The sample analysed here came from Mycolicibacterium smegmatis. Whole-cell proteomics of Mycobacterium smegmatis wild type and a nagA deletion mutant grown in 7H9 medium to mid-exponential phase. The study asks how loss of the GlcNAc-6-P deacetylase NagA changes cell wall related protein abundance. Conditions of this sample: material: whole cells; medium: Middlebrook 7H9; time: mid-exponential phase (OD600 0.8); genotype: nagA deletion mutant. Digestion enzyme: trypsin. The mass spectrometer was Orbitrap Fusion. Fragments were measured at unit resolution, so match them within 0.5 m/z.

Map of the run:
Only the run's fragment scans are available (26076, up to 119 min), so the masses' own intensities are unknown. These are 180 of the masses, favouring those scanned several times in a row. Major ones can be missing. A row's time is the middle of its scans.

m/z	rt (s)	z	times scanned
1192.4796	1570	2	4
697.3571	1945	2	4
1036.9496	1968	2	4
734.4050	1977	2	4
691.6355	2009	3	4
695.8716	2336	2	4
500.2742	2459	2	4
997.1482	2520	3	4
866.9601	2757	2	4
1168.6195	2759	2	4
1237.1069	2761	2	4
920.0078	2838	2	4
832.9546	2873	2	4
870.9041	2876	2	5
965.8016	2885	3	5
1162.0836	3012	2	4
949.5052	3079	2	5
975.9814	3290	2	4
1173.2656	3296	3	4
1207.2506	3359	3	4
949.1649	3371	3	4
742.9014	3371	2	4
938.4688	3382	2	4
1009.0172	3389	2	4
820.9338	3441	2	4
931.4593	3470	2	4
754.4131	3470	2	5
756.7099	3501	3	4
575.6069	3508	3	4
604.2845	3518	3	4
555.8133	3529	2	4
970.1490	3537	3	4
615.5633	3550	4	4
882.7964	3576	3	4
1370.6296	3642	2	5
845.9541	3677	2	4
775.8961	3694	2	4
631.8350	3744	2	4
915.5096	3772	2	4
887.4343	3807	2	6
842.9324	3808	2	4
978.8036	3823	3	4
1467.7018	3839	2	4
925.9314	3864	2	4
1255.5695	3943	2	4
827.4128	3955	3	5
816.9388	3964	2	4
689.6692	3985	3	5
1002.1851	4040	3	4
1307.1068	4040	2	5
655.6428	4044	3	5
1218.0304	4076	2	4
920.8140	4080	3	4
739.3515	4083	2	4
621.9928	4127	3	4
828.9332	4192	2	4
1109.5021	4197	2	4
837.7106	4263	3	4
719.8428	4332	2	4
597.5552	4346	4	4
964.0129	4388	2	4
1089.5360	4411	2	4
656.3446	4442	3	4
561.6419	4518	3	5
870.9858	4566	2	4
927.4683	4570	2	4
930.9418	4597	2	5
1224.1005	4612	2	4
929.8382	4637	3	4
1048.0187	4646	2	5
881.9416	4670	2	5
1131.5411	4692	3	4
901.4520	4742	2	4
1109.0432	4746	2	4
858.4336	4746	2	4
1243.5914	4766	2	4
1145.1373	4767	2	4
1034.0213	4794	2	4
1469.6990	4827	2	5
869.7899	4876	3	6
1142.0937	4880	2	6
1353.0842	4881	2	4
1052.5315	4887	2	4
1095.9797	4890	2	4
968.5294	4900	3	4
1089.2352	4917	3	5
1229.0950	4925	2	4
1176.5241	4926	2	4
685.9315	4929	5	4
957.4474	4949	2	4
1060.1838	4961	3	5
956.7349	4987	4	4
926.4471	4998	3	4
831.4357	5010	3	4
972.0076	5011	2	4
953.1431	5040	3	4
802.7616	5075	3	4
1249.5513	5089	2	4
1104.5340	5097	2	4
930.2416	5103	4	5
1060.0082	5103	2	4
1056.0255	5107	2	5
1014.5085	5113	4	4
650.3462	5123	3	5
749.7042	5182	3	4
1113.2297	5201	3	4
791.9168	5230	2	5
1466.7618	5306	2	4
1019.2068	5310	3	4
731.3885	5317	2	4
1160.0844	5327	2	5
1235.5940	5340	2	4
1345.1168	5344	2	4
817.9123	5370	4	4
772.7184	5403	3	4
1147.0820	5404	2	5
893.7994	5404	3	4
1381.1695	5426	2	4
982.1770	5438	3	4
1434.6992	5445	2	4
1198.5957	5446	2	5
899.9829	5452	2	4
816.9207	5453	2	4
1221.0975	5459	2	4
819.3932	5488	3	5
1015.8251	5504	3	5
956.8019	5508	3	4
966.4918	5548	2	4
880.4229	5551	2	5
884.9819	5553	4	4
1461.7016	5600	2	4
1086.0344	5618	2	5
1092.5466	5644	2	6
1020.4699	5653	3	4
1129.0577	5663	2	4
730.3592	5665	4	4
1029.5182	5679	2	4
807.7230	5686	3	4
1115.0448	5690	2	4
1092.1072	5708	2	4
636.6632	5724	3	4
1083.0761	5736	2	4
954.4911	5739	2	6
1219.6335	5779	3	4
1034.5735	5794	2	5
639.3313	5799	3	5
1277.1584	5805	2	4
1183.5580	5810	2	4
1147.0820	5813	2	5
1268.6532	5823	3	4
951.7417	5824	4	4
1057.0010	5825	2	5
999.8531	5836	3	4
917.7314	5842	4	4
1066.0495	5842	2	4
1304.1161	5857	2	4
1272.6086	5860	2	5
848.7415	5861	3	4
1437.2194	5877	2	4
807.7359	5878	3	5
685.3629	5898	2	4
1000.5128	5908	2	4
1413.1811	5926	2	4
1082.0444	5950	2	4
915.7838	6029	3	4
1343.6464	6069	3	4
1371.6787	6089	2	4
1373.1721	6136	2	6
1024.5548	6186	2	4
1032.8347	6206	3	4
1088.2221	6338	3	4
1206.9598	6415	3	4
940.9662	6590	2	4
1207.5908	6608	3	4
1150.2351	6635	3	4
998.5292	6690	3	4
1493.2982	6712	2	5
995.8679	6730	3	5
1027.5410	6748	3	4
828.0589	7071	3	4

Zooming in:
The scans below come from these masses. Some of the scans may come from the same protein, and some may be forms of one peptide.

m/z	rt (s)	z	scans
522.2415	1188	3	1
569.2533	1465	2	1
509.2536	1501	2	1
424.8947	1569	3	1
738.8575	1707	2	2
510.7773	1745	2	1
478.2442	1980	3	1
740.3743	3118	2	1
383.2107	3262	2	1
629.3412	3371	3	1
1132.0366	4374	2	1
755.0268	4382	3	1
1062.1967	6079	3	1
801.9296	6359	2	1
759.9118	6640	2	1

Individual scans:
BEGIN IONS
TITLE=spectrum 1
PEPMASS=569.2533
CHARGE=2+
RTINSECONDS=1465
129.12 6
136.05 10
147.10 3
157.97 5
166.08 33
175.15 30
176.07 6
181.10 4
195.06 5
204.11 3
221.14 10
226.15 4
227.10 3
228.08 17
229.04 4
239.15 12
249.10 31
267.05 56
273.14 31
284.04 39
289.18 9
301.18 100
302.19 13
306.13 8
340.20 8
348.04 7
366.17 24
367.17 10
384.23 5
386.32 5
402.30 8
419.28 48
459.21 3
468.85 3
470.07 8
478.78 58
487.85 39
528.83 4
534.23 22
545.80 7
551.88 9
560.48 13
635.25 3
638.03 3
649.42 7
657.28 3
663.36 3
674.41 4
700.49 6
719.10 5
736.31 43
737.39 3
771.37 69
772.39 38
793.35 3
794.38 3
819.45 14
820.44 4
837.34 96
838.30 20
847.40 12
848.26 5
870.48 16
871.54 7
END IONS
Annotated peaks:
175.15,y1
273.14,a2
289.18,y2-17
301.18,b2
306.13,y2
384.23,b3-18
402.30,b3 or y3-17
419.28,y3
487.85,y8(2+)
534.23,y4
560.48,prec-18(2+)
649.42,y5
736.31,y6
737.39,y6+i
819.45,y7-18
837.34,y7
838.30,y7+i
Best candidate: YHTSDDIMR (almost certain, 99%)
Source protein: Pyridine nucleotide-disulfide oxidoreductase dimerization region (gorA, I7G0D4)

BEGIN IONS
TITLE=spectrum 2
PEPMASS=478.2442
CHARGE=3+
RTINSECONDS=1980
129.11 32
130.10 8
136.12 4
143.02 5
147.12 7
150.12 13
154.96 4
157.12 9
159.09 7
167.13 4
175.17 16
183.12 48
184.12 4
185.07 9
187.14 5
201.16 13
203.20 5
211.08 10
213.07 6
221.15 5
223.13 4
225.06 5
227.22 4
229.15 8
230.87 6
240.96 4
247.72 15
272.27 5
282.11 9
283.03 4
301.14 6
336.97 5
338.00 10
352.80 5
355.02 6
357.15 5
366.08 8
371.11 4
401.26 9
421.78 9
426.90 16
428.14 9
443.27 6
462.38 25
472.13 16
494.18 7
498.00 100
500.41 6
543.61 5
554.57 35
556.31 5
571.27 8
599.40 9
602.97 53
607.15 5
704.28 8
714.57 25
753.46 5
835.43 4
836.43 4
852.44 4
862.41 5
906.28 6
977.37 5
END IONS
Annotated peaks:
136.12,imm(Y)
157.12,y1-18
175.17,y1
201.16,a2
211.08,b2-18
229.15,b2
247.72,y3(2+)
282.11,b6-18(2+)
426.90,y7(2+)
462.38,y8(2+)
494.18,y3
498.00,y9(2+)
554.57,y10(2+)
602.97,y11(2+)
852.44,y7
Best candidate: IDPIAAGGEDYRR (almost certain, 99%)
Source protein: Pyridine nucleotide-disulfide oxidoreductase dimerization region (gorA, I7G0D4)

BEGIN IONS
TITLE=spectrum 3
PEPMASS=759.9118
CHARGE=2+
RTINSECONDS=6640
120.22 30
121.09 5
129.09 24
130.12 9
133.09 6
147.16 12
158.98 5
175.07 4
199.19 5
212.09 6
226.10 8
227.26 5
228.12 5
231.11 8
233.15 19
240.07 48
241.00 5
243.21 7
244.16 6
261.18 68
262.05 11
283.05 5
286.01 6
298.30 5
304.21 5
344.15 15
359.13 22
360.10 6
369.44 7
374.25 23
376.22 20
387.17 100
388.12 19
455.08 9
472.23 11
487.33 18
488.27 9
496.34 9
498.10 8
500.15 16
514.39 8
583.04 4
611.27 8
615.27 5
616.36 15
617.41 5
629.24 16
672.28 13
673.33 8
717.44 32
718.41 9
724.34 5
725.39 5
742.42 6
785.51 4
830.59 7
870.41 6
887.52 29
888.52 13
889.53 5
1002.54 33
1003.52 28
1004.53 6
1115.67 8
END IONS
Annotated peaks:
120.22,imm(F)
129.09,y1-18
147.16,y1
240.07,b2-17
243.21,y2-18
261.18,y2
359.13,y6(2+)
374.25,y3
376.22,a3
387.17,b3-17
388.12,b3-17+i
487.33,y4
500.15,b4-17
615.27,b5-17
616.36,y5
617.41,y5+i
672.28,b6-17
717.44,y6
718.41,y6+i
785.51,b7-17
830.59,y7
870.41,y8-17
887.52,y8
888.52,y8+i
1002.54,y9
1115.67,y10
Best candidate: QQFLDGLTELINK (almost certain, 99%)
Source protein: D-threitol-binding protein (thpA, A0QYB5)

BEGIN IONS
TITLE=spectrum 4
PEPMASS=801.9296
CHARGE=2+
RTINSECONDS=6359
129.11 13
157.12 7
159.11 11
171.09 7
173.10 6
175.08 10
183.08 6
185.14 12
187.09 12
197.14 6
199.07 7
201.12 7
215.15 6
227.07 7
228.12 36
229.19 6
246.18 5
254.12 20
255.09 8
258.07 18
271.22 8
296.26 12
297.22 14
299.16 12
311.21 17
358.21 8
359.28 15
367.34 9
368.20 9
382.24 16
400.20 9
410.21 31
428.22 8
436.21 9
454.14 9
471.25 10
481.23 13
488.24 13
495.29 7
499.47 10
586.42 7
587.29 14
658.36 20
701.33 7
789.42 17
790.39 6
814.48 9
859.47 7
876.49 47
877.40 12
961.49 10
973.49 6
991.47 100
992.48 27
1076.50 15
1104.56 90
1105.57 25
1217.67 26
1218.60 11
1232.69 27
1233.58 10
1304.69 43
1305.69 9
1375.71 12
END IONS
Annotated peaks:
129.11,b2
157.12,y1-18
175.08,y1
228.12,b3
246.18,y2
271.22,a4
299.16,b4
358.21,a5
359.28,y3
368.20,b5-18
471.25,a6 or y4-17
481.23,b6-18
488.24,y4
587.29,y5
658.36,y6
789.42,y7
790.39,y7+i
814.48,b9
859.47,y8-17
876.49,y8
877.40,y8+i
973.49,y9-18
991.47,y9
992.48,y9+i
1104.56,y10
1105.57,y10+i
1217.67,y11
1218.60,y11+i
1304.69,y12
1305.69,y12+i
1375.71,y13
Best candidate: AGVASLIDSMAVELAR (almost certain, 99%)
Source protein: 2-deoxy-D-gluconate 3-dehydrogenase (MSMEG_3379, A0QXP6)

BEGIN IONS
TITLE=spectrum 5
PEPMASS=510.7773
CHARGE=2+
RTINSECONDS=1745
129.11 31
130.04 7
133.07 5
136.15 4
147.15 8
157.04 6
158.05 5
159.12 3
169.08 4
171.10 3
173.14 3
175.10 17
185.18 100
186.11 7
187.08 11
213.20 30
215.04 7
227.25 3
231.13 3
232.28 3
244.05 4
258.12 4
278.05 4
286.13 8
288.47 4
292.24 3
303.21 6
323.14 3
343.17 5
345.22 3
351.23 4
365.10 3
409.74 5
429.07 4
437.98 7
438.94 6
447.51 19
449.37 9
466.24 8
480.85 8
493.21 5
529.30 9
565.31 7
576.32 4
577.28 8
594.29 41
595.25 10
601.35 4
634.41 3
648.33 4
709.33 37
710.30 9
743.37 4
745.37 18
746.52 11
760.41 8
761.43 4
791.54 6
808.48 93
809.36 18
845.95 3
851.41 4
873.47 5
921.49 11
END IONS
Annotated peaks:
136.15,imm(Y)
175.10,y1
185.18,a2
213.20,b2
286.13,y2-17
303.21,y2
466.24,y3
576.32,y4-18
577.28,y4-17
594.29,y4
595.25,y4+i
709.33,y5
710.30,y5+i
808.48,y6
809.36,y6+i
921.49,y7
Best candidate: VIVDQYQR (almost certain, 99%)
Source protein: Pyridine nucleotide-disulfide oxidoreductase dimerization region (gorA, I7G0D4)

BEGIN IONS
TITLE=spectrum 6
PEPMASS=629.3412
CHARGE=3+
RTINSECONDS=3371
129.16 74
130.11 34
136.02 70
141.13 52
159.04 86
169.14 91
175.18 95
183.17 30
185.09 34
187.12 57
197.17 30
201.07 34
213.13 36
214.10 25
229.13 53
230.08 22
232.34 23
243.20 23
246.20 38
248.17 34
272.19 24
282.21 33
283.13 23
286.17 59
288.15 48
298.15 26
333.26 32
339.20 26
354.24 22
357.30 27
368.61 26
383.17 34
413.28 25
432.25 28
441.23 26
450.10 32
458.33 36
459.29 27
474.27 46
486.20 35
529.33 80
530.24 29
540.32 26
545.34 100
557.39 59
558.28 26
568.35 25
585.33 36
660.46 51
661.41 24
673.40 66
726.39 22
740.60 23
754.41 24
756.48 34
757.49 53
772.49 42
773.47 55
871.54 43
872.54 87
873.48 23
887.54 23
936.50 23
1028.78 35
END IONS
Annotated peaks:
129.16,y1-18
136.02,imm(Y)
159.04,a2
187.12,b2
248.17,y2
383.17,b4
432.25,y4
529.33,y5
530.24,y5+i
557.39,b10(2+)
660.46,y6
661.41,y6+i
726.39,a7
754.41,b7
773.47,y7
936.50,y8
Best candidate: GEPVNKEPVYIMPAITK (almost certain, 99%)
Source protein: D-threitol-binding protein (thpA, A0QYB5)

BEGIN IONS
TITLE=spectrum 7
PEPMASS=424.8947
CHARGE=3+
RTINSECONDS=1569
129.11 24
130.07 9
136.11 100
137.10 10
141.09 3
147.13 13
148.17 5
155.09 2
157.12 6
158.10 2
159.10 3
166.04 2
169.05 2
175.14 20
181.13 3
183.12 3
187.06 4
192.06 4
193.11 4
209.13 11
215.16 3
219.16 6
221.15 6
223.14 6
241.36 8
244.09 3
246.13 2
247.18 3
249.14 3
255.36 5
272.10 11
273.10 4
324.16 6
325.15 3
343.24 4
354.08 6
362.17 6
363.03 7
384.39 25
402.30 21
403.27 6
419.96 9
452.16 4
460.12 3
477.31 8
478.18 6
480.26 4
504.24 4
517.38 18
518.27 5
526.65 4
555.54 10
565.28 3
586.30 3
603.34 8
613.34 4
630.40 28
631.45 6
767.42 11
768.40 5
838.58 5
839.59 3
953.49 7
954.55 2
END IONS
Annotated peaks:
136.11,imm(Y)
157.12,y1-18
175.14,y1
193.11,a2
221.15,b2
384.39,y6(2+)
402.30,y3
403.27,y3+i
419.96,y7(2+)
477.31,y8(2+)
517.38,y4
518.27,y4+i
555.54,y10(2+)
630.40,y5
631.45,y5+i
767.42,y6
768.40,y6+i
838.58,y7
839.59,y7+i
953.49,y8
954.55,y8+i
Best candidate: YGVDAHIDKVR (almost certain, 99%)
Source protein: Pyridine nucleotide-disulfide oxidoreductase dimerization region (gorA, I7G0D4)

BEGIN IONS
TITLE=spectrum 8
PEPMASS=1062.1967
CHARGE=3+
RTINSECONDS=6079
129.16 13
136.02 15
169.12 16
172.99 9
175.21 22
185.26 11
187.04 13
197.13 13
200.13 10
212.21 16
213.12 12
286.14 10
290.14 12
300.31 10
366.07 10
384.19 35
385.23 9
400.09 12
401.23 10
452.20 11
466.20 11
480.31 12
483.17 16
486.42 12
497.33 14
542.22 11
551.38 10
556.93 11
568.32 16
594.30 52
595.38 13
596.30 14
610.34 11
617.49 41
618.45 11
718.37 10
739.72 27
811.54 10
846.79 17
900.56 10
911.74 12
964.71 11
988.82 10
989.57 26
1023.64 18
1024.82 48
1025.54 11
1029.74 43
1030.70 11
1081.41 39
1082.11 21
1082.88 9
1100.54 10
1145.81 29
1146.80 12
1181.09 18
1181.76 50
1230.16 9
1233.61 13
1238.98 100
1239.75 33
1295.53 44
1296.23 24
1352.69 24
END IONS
Against scan 5, the neutral mass is about 2164.03 Da heavier. The peaks in common include that scan's y1, y3 and y4.
Annotated peaks:
136.02,imm(Y)
169.12,a2
175.21,y1
197.13,b2
286.14,y2-17
466.20,y3
483.17,b5
568.32,a6
594.30,y4
595.38,y4+i
596.30,b6
617.49,y10(2+)
846.79,y14(2+)
1024.82,y18(2+)
1081.41,y19(2+)
1145.81,y20(2+)
1181.09,y21(2+)
1233.61,y10
1238.98,y22(2+) or b24(2+)
1295.53,y23(2+)
1296.23,b25(2+)
Best candidate: VPNGDLLDAELAGVEVDEDGRVIVDQYQR (almost certain, 99%)
Source protein: Pyridine nucleotide-disulfide oxidoreductase dimerization region (gorA, I7G0D4)

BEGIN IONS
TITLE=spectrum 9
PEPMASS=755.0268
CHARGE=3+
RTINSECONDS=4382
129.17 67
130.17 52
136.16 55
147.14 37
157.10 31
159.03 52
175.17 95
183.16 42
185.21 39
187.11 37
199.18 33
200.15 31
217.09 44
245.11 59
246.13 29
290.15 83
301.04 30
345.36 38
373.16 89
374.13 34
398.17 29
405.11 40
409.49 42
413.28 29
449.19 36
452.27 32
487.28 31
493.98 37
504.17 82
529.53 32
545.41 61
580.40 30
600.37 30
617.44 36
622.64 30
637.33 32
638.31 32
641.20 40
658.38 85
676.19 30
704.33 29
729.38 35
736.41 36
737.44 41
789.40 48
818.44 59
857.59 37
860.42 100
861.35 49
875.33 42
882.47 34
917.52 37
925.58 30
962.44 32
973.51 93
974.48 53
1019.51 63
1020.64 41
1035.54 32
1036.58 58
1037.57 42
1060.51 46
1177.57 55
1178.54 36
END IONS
Annotated peaks:
136.16,imm(Y)
157.10,y1-18
175.17,y1
290.15,y2
398.17,b3
405.11,y3
487.28,b8(2+) or y4-17
504.17,y4
580.40,y12-18(2+)
600.37,y5-17
617.44,y5
622.64,b11(2+)
676.19,b5
704.33,y6
789.40,b6
818.44,y7
860.42,b7
861.35,b7+i
875.33,y8
962.44,y9
973.51,b8
974.48,b8+i
1019.51,y10
1020.64,y10+i
1177.57,y12
1178.54,y12+i
Best candidate: MEHYDLAIIGTGSGNSIVDDR (almost certain, 99%)
Source protein: Pyridine nucleotide-disulfide oxidoreductase dimerization region (gorA, I7G0D4)

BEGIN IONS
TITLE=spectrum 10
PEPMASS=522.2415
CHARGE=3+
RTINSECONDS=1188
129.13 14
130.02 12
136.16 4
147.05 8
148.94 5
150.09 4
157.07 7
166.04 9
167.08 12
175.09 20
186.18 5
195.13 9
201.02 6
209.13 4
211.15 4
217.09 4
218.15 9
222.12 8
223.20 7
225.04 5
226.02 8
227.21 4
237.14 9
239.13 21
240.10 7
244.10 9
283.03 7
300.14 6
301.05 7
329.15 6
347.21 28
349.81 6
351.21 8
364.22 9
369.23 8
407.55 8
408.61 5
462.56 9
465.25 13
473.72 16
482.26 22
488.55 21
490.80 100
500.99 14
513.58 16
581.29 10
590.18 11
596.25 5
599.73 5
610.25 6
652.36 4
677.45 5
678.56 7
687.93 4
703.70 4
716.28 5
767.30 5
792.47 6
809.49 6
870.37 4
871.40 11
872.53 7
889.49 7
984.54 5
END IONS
Annotated peaks:
175.09,y1
211.15,a2
239.13,b2
347.21,y3
364.22,y6(2+)
465.25,b4-17
482.26,b4
488.55,b9(2+) or y13(3+)
581.29,b5
871.40,y8
872.53,y8+i
984.54,y9
Best candidate: THENVIGSHQDGDR (almost certain, 99%)
Source protein: Pyridine nucleotide-disulfide oxidoreductase dimerization region (gorA, I7G0D4)

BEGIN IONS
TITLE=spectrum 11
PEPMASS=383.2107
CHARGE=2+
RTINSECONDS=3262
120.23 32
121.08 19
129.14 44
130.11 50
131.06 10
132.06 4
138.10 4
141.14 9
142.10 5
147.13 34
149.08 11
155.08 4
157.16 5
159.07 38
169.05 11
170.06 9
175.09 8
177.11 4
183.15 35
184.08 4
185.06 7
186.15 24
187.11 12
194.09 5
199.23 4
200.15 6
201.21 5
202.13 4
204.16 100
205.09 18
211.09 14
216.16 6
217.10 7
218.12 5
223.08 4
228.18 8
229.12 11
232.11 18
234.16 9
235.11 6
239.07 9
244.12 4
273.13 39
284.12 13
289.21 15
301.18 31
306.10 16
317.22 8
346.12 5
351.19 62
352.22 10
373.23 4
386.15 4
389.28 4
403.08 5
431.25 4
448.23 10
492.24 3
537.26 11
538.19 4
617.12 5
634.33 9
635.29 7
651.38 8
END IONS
Annotated peaks: nothing assigned
Best candidate: not identified

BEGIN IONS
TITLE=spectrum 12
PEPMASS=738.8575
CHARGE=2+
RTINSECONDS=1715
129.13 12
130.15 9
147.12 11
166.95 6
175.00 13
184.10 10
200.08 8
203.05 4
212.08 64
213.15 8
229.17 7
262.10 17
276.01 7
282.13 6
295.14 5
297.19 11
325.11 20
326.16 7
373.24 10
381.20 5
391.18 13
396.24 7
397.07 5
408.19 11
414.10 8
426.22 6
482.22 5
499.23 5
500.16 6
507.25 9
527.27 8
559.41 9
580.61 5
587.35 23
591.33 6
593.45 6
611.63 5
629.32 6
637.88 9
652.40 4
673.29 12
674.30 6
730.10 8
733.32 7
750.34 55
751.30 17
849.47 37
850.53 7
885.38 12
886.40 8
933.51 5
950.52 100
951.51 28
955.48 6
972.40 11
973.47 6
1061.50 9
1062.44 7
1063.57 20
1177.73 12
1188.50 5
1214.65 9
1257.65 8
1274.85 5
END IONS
Annotated peaks:
175.00,a2 or y1
203.05,b2
282.13,b3-18
414.10,b4
482.22,y4-18
499.23,a5
500.16,y4
527.27,b5
587.35,y5
637.88,y11(2+)
730.10,prec-18(2+)
733.32,y6-17
750.34,y6
751.30,y6+i
849.47,y7
850.53,y7+i
933.51,y8-17
950.52,y8
951.51,y8+i
1063.57,y9
1177.73,y10
1257.65,y11-17
Best candidate: SDPNITVYSSHTR (almost certain, 99%)
Source protein: Pyridine nucleotide-disulfide oxidoreductase dimerization region (gorA, I7G0D4)

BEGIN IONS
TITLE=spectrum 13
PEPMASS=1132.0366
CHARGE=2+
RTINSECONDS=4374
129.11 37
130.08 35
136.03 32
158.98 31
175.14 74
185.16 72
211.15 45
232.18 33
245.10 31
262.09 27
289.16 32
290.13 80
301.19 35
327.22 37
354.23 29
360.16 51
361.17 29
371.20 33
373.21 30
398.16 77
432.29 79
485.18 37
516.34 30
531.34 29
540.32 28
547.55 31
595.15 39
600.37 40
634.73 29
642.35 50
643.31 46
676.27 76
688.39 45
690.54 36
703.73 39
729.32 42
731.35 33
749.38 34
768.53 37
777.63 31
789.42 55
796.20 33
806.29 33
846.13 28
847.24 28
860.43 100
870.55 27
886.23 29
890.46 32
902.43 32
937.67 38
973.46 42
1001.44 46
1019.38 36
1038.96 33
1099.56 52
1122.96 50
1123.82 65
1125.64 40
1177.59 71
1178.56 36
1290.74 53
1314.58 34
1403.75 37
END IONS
The same neutral mass as scan 9, at another charge and at about the same time. The peaks in common include scan 9's b5, b6, b7, b8, y1, y2, y10 and y12.
Annotated peaks:
136.03,imm(Y)
175.14,y1
290.13,y2
398.16,b3
676.27,b5
789.42,b6
860.43,b7
973.46,b8
1019.38,y10
1122.96,prec-18(2+)
1177.59,y12
1178.56,y12+i
1290.74,y13
1403.75,y14
Best candidate: MEHYDLAIIGTGSGNSIVDDR (highly likely, 90%)
Source protein: Pyridine nucleotide-disulfide oxidoreductase dimerization region (gorA, I7G0D4)

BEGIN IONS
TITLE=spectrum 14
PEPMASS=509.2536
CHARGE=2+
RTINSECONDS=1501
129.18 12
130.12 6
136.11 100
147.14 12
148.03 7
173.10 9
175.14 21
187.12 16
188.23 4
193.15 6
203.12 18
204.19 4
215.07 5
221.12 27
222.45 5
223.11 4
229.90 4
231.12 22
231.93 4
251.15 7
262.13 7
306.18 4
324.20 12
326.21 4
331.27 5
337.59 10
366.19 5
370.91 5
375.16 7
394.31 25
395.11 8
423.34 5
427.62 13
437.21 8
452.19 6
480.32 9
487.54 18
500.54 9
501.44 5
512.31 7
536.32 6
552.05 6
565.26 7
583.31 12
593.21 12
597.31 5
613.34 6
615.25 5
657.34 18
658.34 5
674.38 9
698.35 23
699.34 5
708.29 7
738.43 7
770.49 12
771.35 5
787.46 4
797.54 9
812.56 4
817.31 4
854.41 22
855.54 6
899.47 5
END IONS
Relative to scan 7, the neutral mass is about 255.17 Da lighter. The peaks in common include scan 7's b2. Shifted by that mass: scan 7's y3 to 147.14 (y1 here), y4 to 262.13 (y2 here), y5 to 375.16 (y3 here), y6 to 512.31 (y4 here), y7 to 583.31 (y5 here).
Annotated peaks:
129.18,y1-18
147.14,y1
193.15,a2
203.12,b2-18
221.12,b2
262.13,y2
375.16,y3
500.54,prec-18(2+)
512.31,y4
565.26,y5-18
583.31,y5
698.35,y6
699.34,y6+i
738.43,b7-18
797.54,y7
854.41,y8
855.54,y8+i
Best candidate: YGVDAHIDK (almost certain, 99%)
Source protein: Pyridine nucleotide-disulfide oxidoreductase dimerization region (gorA, I7G0D4)

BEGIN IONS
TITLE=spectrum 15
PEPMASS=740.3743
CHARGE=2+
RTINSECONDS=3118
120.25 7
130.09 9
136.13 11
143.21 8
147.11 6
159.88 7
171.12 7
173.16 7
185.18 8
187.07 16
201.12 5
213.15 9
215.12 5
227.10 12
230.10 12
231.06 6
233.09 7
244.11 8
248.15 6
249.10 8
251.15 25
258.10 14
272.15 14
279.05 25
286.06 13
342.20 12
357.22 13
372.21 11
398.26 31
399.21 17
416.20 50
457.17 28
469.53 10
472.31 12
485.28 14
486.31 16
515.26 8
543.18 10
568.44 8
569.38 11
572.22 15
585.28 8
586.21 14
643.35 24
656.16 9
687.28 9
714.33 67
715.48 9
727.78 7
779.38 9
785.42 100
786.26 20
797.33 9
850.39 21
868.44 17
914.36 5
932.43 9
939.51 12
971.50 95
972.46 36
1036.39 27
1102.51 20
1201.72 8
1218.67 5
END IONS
Annotated peaks:
120.25,imm(F)
136.13,imm(Y)
251.15,a2
279.05,b2
569.38,y5
779.38,y7-18
797.33,y7
850.39,y8-18
868.44,y8
939.51,y9
1102.51,y10
1201.72,y11
Best candidate: MFVYAAEVAHSVR (highly likely, 90%)
Source protein: Pyridine nucleotide-disulfide oxidoreductase dimerization region (gorA, I7G0D4)

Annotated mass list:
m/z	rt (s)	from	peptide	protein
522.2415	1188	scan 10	THENVIGSHQDGDR	gorA
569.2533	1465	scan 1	YHTSDDIMR	gorA
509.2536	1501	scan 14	YGVDAHIDK	gorA
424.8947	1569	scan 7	YGVDAHIDKVR	gorA
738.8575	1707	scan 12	SDPNITVYSSHTR	gorA
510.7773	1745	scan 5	VIVDQYQR	gorA
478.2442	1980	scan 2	IDPIAAGGEDYRR	gorA
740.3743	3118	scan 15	MFVYAAEVAHSVR	gorA
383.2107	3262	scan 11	unassigned	-
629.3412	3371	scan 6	GEPVNKEPVYIMPAITK	thpA
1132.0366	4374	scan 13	MEHYDLAIIGTGSGNSIVDDR	gorA
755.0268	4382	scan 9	MEHYDLAIIGTGSGNSIVDDR	gorA
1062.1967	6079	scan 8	VPNGDLLDAELAGVEVDEDGRVIVDQYQR	gorA
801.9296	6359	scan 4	AGVASLIDSMAVELAR	2-deoxy-D-gluconate 3-dehydrogenase (A0QXP6)
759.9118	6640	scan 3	QQFLDGLTELINK	thpA

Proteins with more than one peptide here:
- Scans 1, 2, 5, 7, 8, 9, 10, 12, 13, 14 and 15: 10 peptides of Pyridine nucleotide-disulfide oxidoreductase dimerization region (gorA, I7G0D4). These scans cover residues 1-21, 49-61, 66-76, 88-113, 159-167, 231-244 and 267-295 of its 461 residues.
- Scans 3 and 6: 2 peptides of D-threitol-binding protein (thpA, A0QYB5). These scans cover residues 288-304 and 319-331 of its 349 residues.